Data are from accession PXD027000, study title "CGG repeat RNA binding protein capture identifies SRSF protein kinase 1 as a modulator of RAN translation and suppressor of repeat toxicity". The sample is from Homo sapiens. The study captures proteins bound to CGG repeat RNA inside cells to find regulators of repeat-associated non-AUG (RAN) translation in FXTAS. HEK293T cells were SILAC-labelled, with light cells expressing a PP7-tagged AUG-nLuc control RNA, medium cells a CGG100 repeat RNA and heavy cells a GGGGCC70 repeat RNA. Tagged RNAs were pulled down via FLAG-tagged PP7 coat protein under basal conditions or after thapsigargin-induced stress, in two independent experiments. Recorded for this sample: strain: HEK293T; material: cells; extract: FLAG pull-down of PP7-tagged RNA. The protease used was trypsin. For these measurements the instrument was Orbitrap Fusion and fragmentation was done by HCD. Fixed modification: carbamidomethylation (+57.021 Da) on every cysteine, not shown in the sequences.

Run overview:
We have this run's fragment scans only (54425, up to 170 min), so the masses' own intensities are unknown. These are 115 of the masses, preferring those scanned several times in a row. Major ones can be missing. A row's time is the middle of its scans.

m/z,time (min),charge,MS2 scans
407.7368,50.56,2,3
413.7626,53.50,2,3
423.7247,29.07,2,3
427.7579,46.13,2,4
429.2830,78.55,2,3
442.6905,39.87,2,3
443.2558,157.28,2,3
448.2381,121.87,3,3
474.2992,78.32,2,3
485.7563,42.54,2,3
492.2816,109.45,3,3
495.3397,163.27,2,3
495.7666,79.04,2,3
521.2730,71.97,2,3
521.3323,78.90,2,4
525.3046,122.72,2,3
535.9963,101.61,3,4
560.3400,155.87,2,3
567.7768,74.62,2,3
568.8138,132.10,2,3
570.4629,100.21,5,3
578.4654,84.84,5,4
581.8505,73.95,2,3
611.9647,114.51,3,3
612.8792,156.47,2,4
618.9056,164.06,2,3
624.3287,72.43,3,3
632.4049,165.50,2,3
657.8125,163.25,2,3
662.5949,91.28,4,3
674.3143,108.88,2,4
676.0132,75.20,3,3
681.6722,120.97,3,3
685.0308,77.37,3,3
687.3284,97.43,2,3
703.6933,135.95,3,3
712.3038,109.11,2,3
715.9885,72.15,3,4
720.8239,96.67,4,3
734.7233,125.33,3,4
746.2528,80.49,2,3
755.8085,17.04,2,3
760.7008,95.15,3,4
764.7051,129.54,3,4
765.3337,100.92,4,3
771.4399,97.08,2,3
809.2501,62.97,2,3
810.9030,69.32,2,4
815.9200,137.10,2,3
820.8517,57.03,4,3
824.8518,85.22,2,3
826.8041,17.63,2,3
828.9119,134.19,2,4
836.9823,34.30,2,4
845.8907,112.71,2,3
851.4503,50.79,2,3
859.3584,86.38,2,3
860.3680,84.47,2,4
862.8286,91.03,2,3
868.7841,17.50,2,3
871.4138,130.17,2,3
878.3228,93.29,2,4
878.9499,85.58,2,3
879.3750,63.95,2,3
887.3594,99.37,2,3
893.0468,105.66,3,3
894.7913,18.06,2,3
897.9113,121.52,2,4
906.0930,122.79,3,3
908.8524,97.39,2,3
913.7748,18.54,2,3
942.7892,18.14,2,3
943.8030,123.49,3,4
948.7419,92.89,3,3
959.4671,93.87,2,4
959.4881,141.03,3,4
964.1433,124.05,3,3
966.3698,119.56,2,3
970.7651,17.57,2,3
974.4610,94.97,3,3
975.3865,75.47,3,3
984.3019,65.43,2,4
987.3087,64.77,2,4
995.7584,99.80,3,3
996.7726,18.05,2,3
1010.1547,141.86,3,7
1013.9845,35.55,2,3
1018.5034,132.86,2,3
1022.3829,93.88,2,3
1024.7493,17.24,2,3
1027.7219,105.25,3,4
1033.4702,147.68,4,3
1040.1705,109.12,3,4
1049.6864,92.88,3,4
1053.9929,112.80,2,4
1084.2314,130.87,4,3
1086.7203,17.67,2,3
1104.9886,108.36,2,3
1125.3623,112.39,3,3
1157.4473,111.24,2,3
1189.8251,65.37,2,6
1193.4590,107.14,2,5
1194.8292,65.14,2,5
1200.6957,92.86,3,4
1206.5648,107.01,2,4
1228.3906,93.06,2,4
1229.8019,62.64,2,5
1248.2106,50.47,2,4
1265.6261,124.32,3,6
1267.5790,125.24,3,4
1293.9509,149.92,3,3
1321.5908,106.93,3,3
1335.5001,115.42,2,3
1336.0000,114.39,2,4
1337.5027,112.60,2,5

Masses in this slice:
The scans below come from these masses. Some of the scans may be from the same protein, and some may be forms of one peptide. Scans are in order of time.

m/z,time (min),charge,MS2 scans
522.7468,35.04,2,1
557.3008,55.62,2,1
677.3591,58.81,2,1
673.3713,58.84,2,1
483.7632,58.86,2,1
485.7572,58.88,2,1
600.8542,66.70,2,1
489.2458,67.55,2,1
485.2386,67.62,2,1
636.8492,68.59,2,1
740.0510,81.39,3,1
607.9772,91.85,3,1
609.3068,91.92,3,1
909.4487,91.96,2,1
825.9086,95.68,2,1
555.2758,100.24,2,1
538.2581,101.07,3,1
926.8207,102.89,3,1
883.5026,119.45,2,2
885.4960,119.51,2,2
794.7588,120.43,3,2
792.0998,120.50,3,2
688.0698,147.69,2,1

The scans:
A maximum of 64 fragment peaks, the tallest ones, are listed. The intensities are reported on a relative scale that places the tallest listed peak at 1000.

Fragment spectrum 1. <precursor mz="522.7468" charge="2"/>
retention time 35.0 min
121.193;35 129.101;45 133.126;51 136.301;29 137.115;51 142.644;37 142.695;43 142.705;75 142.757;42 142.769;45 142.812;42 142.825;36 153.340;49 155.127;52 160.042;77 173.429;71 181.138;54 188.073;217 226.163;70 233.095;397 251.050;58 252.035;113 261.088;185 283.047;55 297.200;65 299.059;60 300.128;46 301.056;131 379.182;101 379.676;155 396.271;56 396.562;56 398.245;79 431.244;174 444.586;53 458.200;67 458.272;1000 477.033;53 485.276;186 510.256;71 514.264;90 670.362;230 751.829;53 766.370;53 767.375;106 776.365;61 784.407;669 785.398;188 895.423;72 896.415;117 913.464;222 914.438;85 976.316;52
Possible peptides:
1. MENGQSTAAK[Label:13C(6)15N(2)] (almost certain)
Source protein: Poly(U)-binding-splicing factor PUF60 (PUF60, Q9UHX1)
Peak labels: y8 (784.407); a2 (233.095); y7 (670.362); y9 (913.464); y5 (485.276); b2 (261.088); y9-NH3 (896.415); y8-NH3 (767.375); y4 (398.245); y9-H2O (895.423); y2 (226.163); y3 (297.200); y1 (155.127); y1-H2O (137.115); internal NGQ (300.128)

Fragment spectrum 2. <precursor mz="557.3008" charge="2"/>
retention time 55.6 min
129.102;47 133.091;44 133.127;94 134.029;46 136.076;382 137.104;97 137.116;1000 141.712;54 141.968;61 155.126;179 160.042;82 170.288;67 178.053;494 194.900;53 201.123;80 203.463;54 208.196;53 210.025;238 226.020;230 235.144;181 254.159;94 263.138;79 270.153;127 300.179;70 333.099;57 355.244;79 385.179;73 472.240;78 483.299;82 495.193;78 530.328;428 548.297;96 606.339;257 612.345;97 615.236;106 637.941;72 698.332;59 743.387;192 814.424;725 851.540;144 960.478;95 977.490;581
Possible peptides:
1. K[Label:13C(6)15N(2)]YAMEQSIK[Label:13C(6)15N(2)] (almost certain)
Source protein: Poly(U)-binding-splicing factor PUF60 (PUF60, Q9UHX1)
Peak labels: y1-H2O (137.116); y7 (814.424); y8 (977.490); imm(Y) (136.076); y6 (743.387); y1 (155.126); y5 (612.345); p-H2O^2+ (548.297); y4 (483.299); y3 (355.244); internal YAME (495.193); b2 (300.179)

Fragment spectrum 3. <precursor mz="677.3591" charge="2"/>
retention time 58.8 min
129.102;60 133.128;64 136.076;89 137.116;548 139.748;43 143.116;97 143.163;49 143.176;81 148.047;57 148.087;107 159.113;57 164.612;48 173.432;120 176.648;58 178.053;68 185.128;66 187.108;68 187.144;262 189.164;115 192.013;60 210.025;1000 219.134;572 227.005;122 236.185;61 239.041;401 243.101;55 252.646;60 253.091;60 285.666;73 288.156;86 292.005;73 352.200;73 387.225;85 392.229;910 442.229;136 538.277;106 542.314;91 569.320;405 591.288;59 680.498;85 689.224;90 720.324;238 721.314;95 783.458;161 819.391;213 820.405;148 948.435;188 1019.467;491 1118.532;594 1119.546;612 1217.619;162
Possible peptides:
1. K[Label:13C(6)15N(2)]VVAEVYDQER[Label:13C(6)15N(4)] (almost certain)
Source protein: Poly(U)-binding-splicing factor PUF60 (PUF60, Q9UHX1)
Peak labels: y9 (1118.532); y8 (1019.467); y5 (720.324); y6 (819.391); y7 (948.435); y10 (1217.619); y3 (442.229); imm(Y) (136.076); y1 (185.128); b2 (236.185)

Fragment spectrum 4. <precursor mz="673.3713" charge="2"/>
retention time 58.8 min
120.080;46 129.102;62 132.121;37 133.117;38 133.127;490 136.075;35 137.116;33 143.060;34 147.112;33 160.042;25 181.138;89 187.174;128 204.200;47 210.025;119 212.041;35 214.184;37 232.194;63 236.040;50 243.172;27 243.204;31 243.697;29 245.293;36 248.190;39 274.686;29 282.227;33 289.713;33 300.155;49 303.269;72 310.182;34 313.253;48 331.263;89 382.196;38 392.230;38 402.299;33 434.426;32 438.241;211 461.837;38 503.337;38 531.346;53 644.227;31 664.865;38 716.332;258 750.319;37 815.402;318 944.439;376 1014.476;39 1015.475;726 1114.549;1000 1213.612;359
Possible peptides:
1. K[Label:2H(4)]VVAEVYDQER[Label:13C(6)] (almost certain)
Source protein: Poly(U)-binding-splicing factor PUF60 (PUF60, Q9UHX1)
Peak labels: y9 (1114.549); y8 (1015.475); y7 (944.439); y10 (1213.612); y6 (815.402); y5 (716.332); y3 (438.241); y1 (181.138); b3 (331.263); a3 (303.269); b2 (232.194); b5 (531.346); internal VAE (300.155); b3-H2O (313.253); a2 (204.200); p-NH3^2+ (664.865); b2-H2O (214.184); imm(Y) (136.075); y2 (310.182); b4 (402.299)

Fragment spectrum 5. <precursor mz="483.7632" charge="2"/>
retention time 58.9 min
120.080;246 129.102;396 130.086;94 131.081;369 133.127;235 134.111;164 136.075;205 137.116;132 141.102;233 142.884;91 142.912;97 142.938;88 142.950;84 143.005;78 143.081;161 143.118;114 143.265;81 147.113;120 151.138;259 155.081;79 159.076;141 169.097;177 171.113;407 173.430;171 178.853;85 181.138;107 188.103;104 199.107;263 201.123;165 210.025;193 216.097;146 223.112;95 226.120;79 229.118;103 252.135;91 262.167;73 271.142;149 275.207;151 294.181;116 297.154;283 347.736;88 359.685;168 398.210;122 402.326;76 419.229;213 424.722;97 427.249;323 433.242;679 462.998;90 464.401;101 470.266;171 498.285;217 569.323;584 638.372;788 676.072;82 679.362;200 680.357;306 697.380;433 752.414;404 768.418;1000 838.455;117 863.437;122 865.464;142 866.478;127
Possible peptides:
1. TPAQAAFEK[Label:2H(4)] (almost certain)
Source protein: Protein FAM32A (FAM32A, Q9Y421)
Peak labels: y7 (768.418); y8^2+ (433.242); y5 (569.323); y6 (697.380); a2 (171.113); y3 (427.249); y6-NH3 (680.357); internal PAQ (297.154); b2 (199.107); y1 (151.138); imm(F) (120.080); y1-H2O (133.127); internal PA-CO (141.102); y4 (498.285); y6-H2O (679.362); internal PA (169.097); y1-NH3 (134.111); internal AA (143.081); internal AQA (271.142); y8 (865.464); y8-NH3^2+ (424.722); b3-H2O (252.135); y2-H2O (262.167)

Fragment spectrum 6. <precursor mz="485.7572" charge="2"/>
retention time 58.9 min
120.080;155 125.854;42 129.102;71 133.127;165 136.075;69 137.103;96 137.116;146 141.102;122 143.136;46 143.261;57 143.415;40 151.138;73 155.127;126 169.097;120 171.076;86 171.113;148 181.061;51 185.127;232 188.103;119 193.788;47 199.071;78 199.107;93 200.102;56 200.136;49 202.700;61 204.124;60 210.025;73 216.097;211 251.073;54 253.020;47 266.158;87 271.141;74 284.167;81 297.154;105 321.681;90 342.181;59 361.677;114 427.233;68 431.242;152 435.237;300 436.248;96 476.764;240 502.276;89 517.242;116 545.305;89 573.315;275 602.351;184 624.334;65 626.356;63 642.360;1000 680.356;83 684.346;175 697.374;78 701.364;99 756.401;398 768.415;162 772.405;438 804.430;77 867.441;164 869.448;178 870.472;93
Compared with scan 5, the neutral mass is about 3.99 Da heavier. Recurring here: that scan's b2. Moved by the same mass: that scan's y1 to 155.127, y3 to 431.242, y4 to 502.276, y5 to 573.315, y6 to 701.364.
Possible peptides:
1. TPAQAAFEK[Label:13C(6)15N(2)] (almost certain)
Source protein: Protein FAM32A (FAM32A, Q9Y421)
Peak labels: y7 (772.405); y8^2+ (435.237); y5 (573.315); y8 (869.448); y6-NH3 (684.346); imm(F) (120.080); y3 (431.242); a2 (171.113); y1-H2O (137.116); y1 (155.127); internal PAQ (297.154); y6 (701.364); b2 (199.107); y4 (502.276); y2-H2O (266.158); y2 (284.167); internal AQA (271.141); y6-H2O^2+ (342.181)

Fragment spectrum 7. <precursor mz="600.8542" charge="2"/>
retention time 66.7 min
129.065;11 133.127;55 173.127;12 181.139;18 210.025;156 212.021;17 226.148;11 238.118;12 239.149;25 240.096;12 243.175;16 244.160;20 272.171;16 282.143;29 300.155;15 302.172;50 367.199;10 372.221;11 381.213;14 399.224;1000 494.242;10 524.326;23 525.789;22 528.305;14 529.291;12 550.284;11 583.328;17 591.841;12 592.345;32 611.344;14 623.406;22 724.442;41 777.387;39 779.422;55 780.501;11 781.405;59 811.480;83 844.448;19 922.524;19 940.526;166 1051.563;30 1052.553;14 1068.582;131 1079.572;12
Possible peptides:
1. K[Label:2H(4)]QESTVMVLR[Label:13C(6)] (almost certain)
Source protein: Poly(U)-binding-splicing factor PUF60 (PUF60, Q9UHX1)
Peak labels: y8 (940.526); y9 (1068.582); y7 (811.480); y6 (724.442); p-NH3^2+ (592.345); y9-NH3 (1051.563); y4 (524.326); y9-H2O^2+ (525.789); y5 (623.406); b2-NH3 (244.160); y8-H2O (922.524); y1 (181.139); b2-H2O (243.175); p-H2O^2+ (591.841); b3-H2O (372.221)

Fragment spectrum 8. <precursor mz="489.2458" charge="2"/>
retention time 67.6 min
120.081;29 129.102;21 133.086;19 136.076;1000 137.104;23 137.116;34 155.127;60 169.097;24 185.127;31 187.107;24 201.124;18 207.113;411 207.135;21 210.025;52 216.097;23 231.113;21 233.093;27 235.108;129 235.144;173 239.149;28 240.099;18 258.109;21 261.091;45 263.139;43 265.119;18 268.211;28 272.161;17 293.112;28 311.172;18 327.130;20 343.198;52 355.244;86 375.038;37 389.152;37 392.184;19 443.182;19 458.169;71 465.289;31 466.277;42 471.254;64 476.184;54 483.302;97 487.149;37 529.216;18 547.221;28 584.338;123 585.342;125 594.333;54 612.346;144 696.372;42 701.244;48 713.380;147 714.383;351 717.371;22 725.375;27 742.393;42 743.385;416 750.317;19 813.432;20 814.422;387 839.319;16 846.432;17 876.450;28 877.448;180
Against scan 2, this peptide measures about 136.11 Da lighter. Shared peaks include that scan's y1, y3, y4, y5, y6 and y7.
Possible peptides:
1. YAMEQSIK[Label:13C(6)15N(2)] (almost certain)
Source protein: Poly(U)-binding-splicing factor PUF60 (PUF60, Q9UHX1)
Peak labels: imm(Y) (136.076); y6 (743.385); a2 (207.113); y7 (814.422); y5 (612.346); b2 (235.108); y4 (483.302); y3 (355.244); y1 (155.127); internal MEQS (476.184); y5-H2O (594.333); internal ME (261.091); y4-NH3 (466.277); internal MEQ (389.152); y1-H2O (137.116); y4-H2O (465.289); y2 (268.211); y6-H2O (725.375); internal QS (216.097); internal EQ (258.109); internal EQ-H2O (240.099); internal SI (201.124)

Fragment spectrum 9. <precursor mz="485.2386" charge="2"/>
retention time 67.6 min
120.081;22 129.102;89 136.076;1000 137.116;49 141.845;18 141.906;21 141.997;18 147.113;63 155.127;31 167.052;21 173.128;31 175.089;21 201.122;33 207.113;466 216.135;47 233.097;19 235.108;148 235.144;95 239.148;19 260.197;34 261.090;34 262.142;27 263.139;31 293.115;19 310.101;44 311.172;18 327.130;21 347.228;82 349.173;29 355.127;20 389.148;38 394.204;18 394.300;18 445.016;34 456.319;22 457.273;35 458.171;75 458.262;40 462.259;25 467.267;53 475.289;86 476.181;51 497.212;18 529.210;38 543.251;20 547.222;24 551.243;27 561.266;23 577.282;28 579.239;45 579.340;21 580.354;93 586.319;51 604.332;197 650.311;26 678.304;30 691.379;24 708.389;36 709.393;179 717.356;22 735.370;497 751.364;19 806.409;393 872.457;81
Compared with scan 8, this peptide measures about 8.01 Da lighter. Shared peaks include scan 8's b2. Moved by the same mass: that scan's y1 to 147.113, y2 to 260.197, y3 to 347.228, y4 to 475.289, y5 to 604.332.
Possible peptides:
1. YAMEQSIK (almost certain)
Source protein: Poly(U)-binding-splicing factor PUF60 (PUF60, Q9UHX1)
Peak labels: imm(Y) (136.076); y6 (735.370); a2 (207.113); y7 (806.409); y5 (604.332); b2 (235.108); y1-H2O (129.102); y4 (475.289); y3 (347.228); y1 (147.113); internal MEQS (476.181); y5-H2O (586.319); y4-NH3 (458.262); internal MEQ (389.148); y4-H2O (457.273); y2 (260.197); internal ME (261.090); internal SI (201.122); internal SI-CO (173.128); y6-H2O (717.356); internal ME-CO (233.097)

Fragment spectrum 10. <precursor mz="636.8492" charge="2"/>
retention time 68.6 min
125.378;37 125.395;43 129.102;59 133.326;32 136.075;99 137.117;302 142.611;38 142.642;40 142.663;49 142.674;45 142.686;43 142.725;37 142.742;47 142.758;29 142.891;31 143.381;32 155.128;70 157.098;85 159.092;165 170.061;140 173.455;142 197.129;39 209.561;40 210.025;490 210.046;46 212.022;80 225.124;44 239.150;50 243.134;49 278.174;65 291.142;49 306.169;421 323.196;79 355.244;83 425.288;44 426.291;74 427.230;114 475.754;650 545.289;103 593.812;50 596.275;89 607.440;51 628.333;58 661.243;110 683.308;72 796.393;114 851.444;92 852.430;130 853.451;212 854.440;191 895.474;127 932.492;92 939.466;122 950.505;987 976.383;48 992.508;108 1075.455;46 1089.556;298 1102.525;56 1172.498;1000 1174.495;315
Possible peptides:
1. WK[Label:13C(6)15N(2)]PPQGTDSIK[Label:13C(6)15N(2)] (almost certain)
Source protein: Poly(U)-binding-splicing factor PUF60 (PUF60, Q9UHX1)
Peak labels: y9 (950.505); y9^2+ (475.754); b2-NH3 (306.169); y1-H2O (137.117); y8 (853.451); imm(W) (159.092); y8^2+ (427.230); y9-H2O (932.492); y3 (355.244); b2 (323.196); y1 (155.128); y6 (628.333)

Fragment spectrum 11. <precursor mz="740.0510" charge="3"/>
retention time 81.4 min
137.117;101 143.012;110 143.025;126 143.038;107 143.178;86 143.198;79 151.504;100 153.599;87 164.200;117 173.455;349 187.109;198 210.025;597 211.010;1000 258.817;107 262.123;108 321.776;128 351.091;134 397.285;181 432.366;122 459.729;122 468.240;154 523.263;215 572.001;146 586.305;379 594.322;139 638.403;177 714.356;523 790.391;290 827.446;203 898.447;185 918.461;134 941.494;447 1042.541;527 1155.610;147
Possible peptides:
1. QTIAHQQQQLTNLQMAAQR[Label:13C(6)15N(4)] (highly likely)
Source protein: a variant or close relative of Poly(U)-binding-splicing factor PUF60 (PUF60, Q9UHX1)
Peak labels: y9 (1042.541); y6 (714.356); y8 (941.494); y5 (586.305); b7-NH3 (790.391); b9-H2O^2+ (523.263); y7 (827.446); b8^2+ (468.240); y10 (1155.610); b8-NH3^2+ (459.729)

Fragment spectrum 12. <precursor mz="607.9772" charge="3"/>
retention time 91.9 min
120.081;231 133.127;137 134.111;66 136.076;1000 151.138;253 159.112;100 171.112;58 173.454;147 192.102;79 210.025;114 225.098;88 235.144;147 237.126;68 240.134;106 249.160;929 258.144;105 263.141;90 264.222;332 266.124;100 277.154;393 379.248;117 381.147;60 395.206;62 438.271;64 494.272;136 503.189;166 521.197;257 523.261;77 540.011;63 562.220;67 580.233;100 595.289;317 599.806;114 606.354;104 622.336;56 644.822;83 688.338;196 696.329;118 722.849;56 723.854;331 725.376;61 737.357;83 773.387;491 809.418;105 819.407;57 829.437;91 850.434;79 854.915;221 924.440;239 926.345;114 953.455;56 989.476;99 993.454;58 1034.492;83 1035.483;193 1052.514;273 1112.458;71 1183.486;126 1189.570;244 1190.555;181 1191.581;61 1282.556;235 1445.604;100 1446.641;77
Possible peptides:
1. IYVASVHQDLSDDDIK[Label:2H(4)] (almost certain)
Source protein: Poly(U)-binding-splicing factor PUF60 (PUF60, Q9UHX1)
Peak labels: imm(Y) (136.076); a2 (249.160); y14^2+ (773.387); b2 (277.154); y2 (264.222); y13^2+ (723.854); y10^2+ (595.289); y9 (1052.514); y1 (151.138); y10 (1189.570); y8 (924.440); y15^2+ (854.915); y12^2+ (688.338); y9-NH3 (1035.483); internal YV-CO (235.144); y1-H2O (133.127); y4 (494.272); y6 (696.329); y3 (379.248); internal VAS-H2O (240.134); internal VAS (258.144); y7 (809.418); internal HQ (266.124); internal YV (263.141); y9-H2O (1034.492); y11^2+ (644.822); y1-NH3 (134.111); internal ASVH (395.206); internal VA (171.112)

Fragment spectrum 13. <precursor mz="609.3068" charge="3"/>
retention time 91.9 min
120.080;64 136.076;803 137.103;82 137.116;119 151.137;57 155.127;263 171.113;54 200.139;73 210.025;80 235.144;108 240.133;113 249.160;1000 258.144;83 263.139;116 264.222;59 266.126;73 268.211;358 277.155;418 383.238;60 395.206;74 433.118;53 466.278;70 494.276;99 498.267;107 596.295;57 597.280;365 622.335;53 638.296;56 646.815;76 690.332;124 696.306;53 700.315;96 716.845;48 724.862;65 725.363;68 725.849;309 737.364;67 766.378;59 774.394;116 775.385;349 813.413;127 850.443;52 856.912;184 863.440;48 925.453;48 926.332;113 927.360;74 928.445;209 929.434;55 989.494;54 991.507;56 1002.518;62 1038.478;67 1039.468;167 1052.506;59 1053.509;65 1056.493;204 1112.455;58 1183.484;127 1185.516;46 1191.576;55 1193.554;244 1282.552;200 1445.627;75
Against scan 12, this peptide measures about 3.99 Da heavier. The peaks in common include that scan's b2. Shifted by that mass: that scan's y1 to 155.127, y2 to 268.211, y3 to 383.238, y4 to 498.267, y7 to 813.413.
Possible peptides:
1. IYVASVHQDLSDDDIK[Label:13C(6)15N(2)] (almost certain)
Source protein: Poly(U)-binding-splicing factor PUF60 (PUF60, Q9UHX1)
Peak labels: a2 (249.160); imm(Y) (136.076); b2 (277.155); y10^2+ (597.280); y2 (268.211); y14^2+ (775.385); y13^2+ (725.849); y1 (155.127); y10 (1193.554); y9 (1056.493); y15^2+ (856.912); y9-NH3 (1039.468); y7 (813.413); y12^2+ (690.332); y1-H2O (137.116); internal YV (263.139); internal VAS-H2O (240.133); internal YV-CO (235.144); y4 (498.267); internal VAS (258.144); y11^2+ (646.815); internal ASVH (395.206); internal HQ (266.126); y9-H2O (1038.478); y3 (383.238); y14-H2O^2+ (766.378); y11-NH3^2+ (638.296); internal VA (171.113); internal SDDD (433.118); y13-H2O^2+ (716.845)

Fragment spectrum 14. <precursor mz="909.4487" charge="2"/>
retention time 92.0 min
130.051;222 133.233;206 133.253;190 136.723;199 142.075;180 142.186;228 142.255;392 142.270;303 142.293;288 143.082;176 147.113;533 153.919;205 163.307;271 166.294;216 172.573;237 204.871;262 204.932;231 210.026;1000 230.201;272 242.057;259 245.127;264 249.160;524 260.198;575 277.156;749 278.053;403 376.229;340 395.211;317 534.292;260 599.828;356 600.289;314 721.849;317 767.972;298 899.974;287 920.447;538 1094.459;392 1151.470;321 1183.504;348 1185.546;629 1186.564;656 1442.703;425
Compared with scan 12, the neutral mass is about 4.03 Da lighter. Recurring here: scan 12's b2. Moved by the same mass, divided by the ion's charge: scan 12's y1 to 147.113, y2 to 260.198, y10 to 1185.546, y13^2+ to 721.849.
Possible peptides:
1. IYVASVHQDLSDDDIK (highly likely)
Source protein: Poly(U)-binding-splicing factor PUF60 (PUF60, Q9UHX1)
Peak labels: b2 (277.156); y10 (1185.546); y2 (260.198); y1 (147.113); a2 (249.160); y13 (1442.703); b3 (376.229); y13^2+ (721.849); b5 (534.292)

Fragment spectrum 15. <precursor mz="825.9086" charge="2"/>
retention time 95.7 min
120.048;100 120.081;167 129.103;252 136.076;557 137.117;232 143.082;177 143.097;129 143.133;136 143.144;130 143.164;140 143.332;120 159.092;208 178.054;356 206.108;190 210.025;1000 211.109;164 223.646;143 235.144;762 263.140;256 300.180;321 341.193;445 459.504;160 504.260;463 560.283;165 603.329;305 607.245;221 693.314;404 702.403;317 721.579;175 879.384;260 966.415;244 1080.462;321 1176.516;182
Possible peptides:
1. VYETDNNIVVYK[Label:13C(6)15N(2)]GE (highly likely)
Source protein: 6-pyruvoyl tetrahydrobiopterin synthase (PTS, Q03393)
Peak labels: a2 (235.144); imm(Y) (136.076); y4 (504.260); y3 (341.193); y6 (702.403); y5 (603.329); b2 (263.140)

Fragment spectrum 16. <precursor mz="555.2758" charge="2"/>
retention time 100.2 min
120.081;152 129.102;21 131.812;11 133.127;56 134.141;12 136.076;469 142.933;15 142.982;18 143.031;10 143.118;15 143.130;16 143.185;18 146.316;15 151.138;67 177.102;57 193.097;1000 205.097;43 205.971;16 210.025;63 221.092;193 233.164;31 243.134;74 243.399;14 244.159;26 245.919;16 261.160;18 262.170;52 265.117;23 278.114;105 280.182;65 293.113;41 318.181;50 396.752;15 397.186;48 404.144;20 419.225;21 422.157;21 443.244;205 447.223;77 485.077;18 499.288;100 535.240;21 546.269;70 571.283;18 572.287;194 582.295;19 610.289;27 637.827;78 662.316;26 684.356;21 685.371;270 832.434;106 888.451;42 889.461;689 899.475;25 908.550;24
Possible peptides:
1. GYGFIEYEK[Label:2H(4)] (almost certain)
Source protein: Poly(U)-binding-splicing factor PUF60 (PUF60, Q9UHX1)
Peak labels: a2 (193.097); y7 (889.461); imm(Y) (136.076); y5 (685.371); y3 (443.244); y4 (572.287); b2 (221.092); imm(F) (120.081); y6 (832.434); b3 (278.114); internal GFIE (447.223); internal IE (243.134); p-H2O^2+ (546.269); y1 (151.138); y2 (280.182); internal GF-CO (177.102); y1-H2O (133.127); y2-H2O (262.170); internal GFI (318.181); internal GF (205.097); internal EY (293.113); internal FI-CO (233.164); internal EY-CO (265.117); internal IEYE (535.240); internal EYE (422.157); internal EYE-H2O (404.144); internal FI (261.160)

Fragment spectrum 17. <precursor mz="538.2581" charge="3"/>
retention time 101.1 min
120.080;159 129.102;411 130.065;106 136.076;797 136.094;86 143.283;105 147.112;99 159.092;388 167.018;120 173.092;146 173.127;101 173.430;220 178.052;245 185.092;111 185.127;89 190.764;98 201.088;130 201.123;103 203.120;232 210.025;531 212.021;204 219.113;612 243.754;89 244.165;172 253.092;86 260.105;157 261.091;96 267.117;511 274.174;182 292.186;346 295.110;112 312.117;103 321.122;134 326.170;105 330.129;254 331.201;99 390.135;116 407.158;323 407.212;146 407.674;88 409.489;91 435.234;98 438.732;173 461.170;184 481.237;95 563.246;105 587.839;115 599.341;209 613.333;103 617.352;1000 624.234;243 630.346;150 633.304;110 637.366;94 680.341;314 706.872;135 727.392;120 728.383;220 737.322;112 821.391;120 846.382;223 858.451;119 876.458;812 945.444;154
Possible peptides:
1. YMEEAIMQPLDHK[Label:13C(6)15N(2)] (almost certain)
Source protein: 6-pyruvoyl tetrahydrobiopterin synthase (PTS, Q03393)
Peak labels: y5 (617.352); y7 (876.458); imm(Y) (136.076); a2 (267.117); y2 (292.186); internal EEA (330.129); b5 (624.234); y6-NH3 (728.383); y5-H2O (599.341); internal MEEA (461.170); y2-H2O (274.174); y7^2+ (438.732); y3 (407.212); y6-H2O (727.392); y7-H2O (858.451); internal MEE (390.135); b2 (295.110); b6 (737.322); internal PLD (326.170); internal EEA-H2O (312.117)

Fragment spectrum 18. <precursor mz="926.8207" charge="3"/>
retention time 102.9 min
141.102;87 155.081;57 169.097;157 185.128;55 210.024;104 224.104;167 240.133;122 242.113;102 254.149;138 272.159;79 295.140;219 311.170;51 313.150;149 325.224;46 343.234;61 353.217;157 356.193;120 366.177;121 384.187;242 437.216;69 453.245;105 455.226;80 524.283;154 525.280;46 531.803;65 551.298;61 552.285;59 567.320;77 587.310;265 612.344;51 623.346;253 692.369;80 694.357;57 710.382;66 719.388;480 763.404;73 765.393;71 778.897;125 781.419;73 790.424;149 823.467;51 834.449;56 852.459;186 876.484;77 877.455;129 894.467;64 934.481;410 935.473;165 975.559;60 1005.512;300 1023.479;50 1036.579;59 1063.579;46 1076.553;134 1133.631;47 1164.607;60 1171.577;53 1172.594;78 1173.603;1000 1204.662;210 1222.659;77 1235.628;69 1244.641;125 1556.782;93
Possible peptides:
1. LASVPAGGAVAVSAAPGSAAPAAGSAPAAAEEK[Label:2H(4)] (highly likely)
Source protein: Large ribosomal subunit protein P2 (RPLP2, P05387)
Peak labels: y13 (1173.603); y7 (719.388); y10 (934.481); y11 (1005.512); y13^2+ (587.310); internal PGSAA (384.187); b15-H2O (1204.662); internal PGS-H2O (224.104); b4-H2O (353.217); internal PA (169.097); internal APGS (313.150); y8 (790.424); b3-H2O (254.149); y12 (1076.553); y9 (877.455); y18^2+ (778.897); y14 (1244.641); internal AAP (240.133); internal PAGGAV (453.245); internal PGS (242.113); y18 (1556.782); internal PA-CO (141.102); internal PAAGSA (455.226); b3 (272.159); y5 (551.298); b12-H2O (975.559); internal PG (155.081); b2 (185.128); internal AAPA (311.170); b10 (823.467); b14-H2O (1133.631)

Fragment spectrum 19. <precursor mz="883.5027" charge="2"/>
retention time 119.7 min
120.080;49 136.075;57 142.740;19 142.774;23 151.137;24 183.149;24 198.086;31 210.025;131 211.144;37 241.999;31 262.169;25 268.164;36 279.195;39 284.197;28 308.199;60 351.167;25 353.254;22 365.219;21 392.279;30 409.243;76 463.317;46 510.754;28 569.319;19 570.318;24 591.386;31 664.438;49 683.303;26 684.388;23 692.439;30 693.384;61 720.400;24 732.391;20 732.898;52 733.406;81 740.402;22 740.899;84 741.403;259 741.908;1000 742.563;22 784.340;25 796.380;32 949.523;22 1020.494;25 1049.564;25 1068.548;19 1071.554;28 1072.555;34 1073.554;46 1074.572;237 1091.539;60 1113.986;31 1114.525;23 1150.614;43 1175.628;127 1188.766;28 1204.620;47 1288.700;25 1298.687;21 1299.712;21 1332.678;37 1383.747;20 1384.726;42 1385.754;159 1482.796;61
Possible peptides:
1. LGLPPLTPEQQEALQK[Label:2H(4)] (almost certain)
Source protein: Poly(U)-binding-splicing factor PUF60 (PUF60, Q9UHX1)
Peak labels: y13^2+ (741.908); y9 (1074.572); y12 (1385.754); y10 (1175.628); y13-NH3^2+ (733.406); internal PPLT (409.243); y12^2+ (693.384); y13 (1482.796); internal LPP (308.199); y13-H2O^2+ (732.898); a7 (664.438); y4 (463.317); y2 (279.195); internal LP (211.144); internal GLP (268.164); b6 (591.386); b7 (692.439); y3 (392.279); b3 (284.197); internal PEQQEA (683.303); y11 (1288.700); y2-NH3 (262.169); internal LP-CO (183.149); y1 (151.137); y12-H2O^2+ (684.388); internal GLPP (365.219)

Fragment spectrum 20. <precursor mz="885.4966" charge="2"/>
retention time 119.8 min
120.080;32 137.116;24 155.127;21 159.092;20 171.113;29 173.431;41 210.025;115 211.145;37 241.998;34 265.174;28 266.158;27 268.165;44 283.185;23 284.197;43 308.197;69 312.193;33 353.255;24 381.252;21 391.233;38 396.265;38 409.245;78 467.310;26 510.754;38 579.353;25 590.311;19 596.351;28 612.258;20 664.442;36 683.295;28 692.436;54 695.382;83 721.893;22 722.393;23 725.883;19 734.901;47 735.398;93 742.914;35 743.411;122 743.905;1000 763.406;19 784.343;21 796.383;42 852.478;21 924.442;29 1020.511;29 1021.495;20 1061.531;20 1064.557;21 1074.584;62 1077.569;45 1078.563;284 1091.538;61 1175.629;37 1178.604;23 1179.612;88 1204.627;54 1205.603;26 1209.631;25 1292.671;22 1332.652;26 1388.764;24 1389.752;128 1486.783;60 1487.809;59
Relative to scan 19, this peptide measures about 3.99 Da heavier. The peaks in common include that scan's b3 and b7. Moved by the same mass: that scan's y1 to 155.127, y2 to 283.185, y3 to 396.265, y4 to 467.310, y9 to 1078.563.
Possible peptides:
1. LGLPPLTPEQQEALQK[Label:13C(6)15N(2)] (almost certain)
Source protein: Poly(U)-binding-splicing factor PUF60 (PUF60, Q9UHX1)
Peak labels: y13^2+ (743.905); y9 (1078.563); y12 (1389.752); y13-NH3^2+ (735.398); y10 (1179.612); y12^2+ (695.382); internal PPLT (409.245); internal LPP (308.197); y13 (1486.783); b14 (1487.809); b7 (692.436); y13-H2O^2+ (734.901); internal GLP (268.165); b3 (284.197); y3 (396.265); internal LP (211.145); a7 (664.442); internal PLT (312.193); b2 (171.113); y2-H2O (265.174); y5 (596.351); y2-NH3 (266.158); y4 (467.310); y1-H2O (137.116); a4 (353.255); y2 (283.185); b4 (381.252); y1 (155.127); y7 (852.478); y9-NH3 (1061.531); y10^2+ (590.311)

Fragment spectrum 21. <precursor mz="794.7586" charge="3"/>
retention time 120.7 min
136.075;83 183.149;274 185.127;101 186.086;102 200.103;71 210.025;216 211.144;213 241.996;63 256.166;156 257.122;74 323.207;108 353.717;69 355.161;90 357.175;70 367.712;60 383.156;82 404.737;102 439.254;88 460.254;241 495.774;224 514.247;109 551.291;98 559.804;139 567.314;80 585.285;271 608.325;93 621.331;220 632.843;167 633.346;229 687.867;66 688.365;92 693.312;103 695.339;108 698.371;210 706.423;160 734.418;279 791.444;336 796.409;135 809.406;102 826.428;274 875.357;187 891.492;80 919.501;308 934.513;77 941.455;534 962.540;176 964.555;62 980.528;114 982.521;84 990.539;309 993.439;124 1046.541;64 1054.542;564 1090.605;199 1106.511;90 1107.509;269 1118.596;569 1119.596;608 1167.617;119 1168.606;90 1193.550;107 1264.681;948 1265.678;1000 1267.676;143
Possible peptides:
1. VGR[Label:13C(6)15N(4)]PSNIGQAQPIIDQLAEEAR[Label:13C(6)15N(4)] (almost certain)
Source protein: Poly(U)-binding-splicing factor PUF60 (PUF60, Q9UHX1)
Peak labels: y11 isotope (1265.678); y11 (1264.681); b11 isotope (1119.596); b11 (1118.596); y9 (1054.542); y8 (941.455); b8 (791.444); b10 (990.539); b9 (919.501); b7 (734.418); internal PI-CO (183.149); y7 (826.428); y5 (585.285); b9^2+ (460.254); y11^2+ isotope (633.346); b10^2+ (495.774); b6 (621.331); internal PI (211.144); y6 (698.371); a11 (1090.605); a10 (962.540); y11^2+ (632.843); a7 (706.423); y2 (256.166); b11^2+ (559.804); y14^2+ (796.409); y10 (1167.617); y4 (514.247); b3 (323.207); internal GQ (186.086); y7-NH3 (809.406); y1 (185.127); b11-NH3^2+ (551.291); b12^2+ (608.325); y12-NH3^2+ (688.365); internal PIID (439.254); internal PIIDQ (567.314); internal QA (200.103); internal IDQ (357.175); y12-H2O^2+ (687.867); b7^2+ (367.712)

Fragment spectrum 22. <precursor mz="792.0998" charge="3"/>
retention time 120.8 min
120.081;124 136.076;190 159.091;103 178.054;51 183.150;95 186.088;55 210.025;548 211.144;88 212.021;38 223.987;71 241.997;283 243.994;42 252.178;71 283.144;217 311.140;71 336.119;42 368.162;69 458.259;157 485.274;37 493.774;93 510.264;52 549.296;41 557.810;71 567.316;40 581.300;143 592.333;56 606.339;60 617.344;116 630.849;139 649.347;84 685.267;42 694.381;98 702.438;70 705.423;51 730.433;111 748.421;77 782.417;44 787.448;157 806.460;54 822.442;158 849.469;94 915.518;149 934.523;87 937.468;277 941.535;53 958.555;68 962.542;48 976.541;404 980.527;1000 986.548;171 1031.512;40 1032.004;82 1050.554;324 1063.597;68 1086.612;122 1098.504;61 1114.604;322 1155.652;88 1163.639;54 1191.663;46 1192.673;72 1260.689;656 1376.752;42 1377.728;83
Possible peptides:
1. VGR[Label:13C(6)]PSNIGQAQPIIDQLAEEAR[Label:13C(6)] (almost certain)
Source protein: Poly(U)-binding-splicing factor PUF60 (PUF60, Q9UHX1)
Peak labels: y11 (1260.689); y9 (1050.554); b11 (1114.604); y8 (937.468); b10 (986.548); y7 (822.442); b8 (787.448); b9^2+ (458.259); b9 (915.518); y5 (581.300); y11^2+ (630.849); a11 (1086.612); b6 (617.344); b7 (730.433); y6 (694.381); internal PI-CO (183.150); b10^2+ (493.774); internal PI (211.144); b11^2+ (557.810); y2 (252.178); a7 (702.438); a10 (958.555); b12^2+ (606.339); internal GQ (186.088); y10 (1163.639); y4 (510.264); b11-NH3^2+ (549.296); internal PIIDQ (567.316)

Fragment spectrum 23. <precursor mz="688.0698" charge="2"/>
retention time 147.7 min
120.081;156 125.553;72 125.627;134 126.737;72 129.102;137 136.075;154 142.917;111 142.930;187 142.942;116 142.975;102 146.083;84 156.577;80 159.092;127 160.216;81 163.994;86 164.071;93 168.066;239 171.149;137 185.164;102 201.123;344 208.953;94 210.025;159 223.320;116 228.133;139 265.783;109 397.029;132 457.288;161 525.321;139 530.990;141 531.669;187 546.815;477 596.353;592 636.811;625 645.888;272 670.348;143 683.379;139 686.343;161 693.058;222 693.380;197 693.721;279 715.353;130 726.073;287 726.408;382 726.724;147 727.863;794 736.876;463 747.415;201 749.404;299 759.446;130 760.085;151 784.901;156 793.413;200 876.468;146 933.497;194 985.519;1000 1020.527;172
Possible peptides: not identified

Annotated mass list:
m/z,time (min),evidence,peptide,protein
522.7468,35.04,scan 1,MENGQSTAAK[Label:13C(6)15N(2)],PUF60
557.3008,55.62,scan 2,K[Label:13C(6)15N(2)]YAMEQSIK[Label:13C(6)15N(2)],PUF60
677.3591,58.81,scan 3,K[Label:13C(6)15N(2)]VVAEVYDQER[Label:13C(6)15N(4)],PUF60
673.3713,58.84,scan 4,K[Label:2H(4)]VVAEVYDQER[Label:13C(6)],PUF60
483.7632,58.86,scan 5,TPAQAAFEK[Label:2H(4)],FAM32A
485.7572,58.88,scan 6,TPAQAAFEK[Label:13C(6)15N(2)],FAM32A
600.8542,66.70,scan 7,K[Label:2H(4)]QESTVMVLR[Label:13C(6)],PUF60
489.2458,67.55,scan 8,YAMEQSIK[Label:13C(6)15N(2)],PUF60
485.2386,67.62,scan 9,YAMEQSIK,PUF60
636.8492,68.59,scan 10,WK[Label:13C(6)15N(2)]PPQGTDSIK[Label:13C(6)15N(2)],PUF60
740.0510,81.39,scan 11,QTIAHQQQQLTNLQMAAQR[Label:13C(6)15N(4)],a variant or close relative of PUF60
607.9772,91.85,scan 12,IYVASVHQDLSDDDIK[Label:2H(4)],PUF60
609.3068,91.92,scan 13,IYVASVHQDLSDDDIK[Label:13C(6)15N(2)],PUF60
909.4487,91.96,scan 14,IYVASVHQDLSDDDIK,PUF60
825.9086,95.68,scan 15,VYETDNNIVVYK[Label:13C(6)15N(2)]GE,PTS
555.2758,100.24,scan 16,GYGFIEYEK[Label:2H(4)],PUF60
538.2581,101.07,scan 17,YMEEAIMQPLDHK[Label:13C(6)15N(2)],PTS
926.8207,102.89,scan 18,LASVPAGGAVAVSAAPGSAAPAAGSAPAAAEEK[Label:2H(4)],RPLP2
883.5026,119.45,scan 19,LGLPPLTPEQQEALQK[Label:2H(4)],PUF60
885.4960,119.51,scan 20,LGLPPLTPEQQEALQK[Label:13C(6)15N(2)],PUF60
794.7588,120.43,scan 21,VGR[Label:13C(6)15N(4)]PSNIGQAQPIIDQLAEEAR[Label:13C(6)15N(4)],PUF60
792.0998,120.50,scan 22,VGR[Label:13C(6)]PSNIGQAQPIIDQLAEEAR[Label:13C(6)],PUF60
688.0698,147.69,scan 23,unassigned,-

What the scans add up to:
- Scans 1, 2, 3, 4, 7, 8, 9, 10, 11, 12, 13, 14, 16, 19, 20, 21 and 22: 11 peptides of Poly(U)-binding-splicing factor PUF60 (PUF60, Q9UHX1) or of its close relatives.
- Scans 15 and 17: 2 peptides of 6-pyruvoyl tetrahydrobiopterin synthase (PTS, Q03393). These scans cover residues 79-91 and 132-145 of its 145 residues.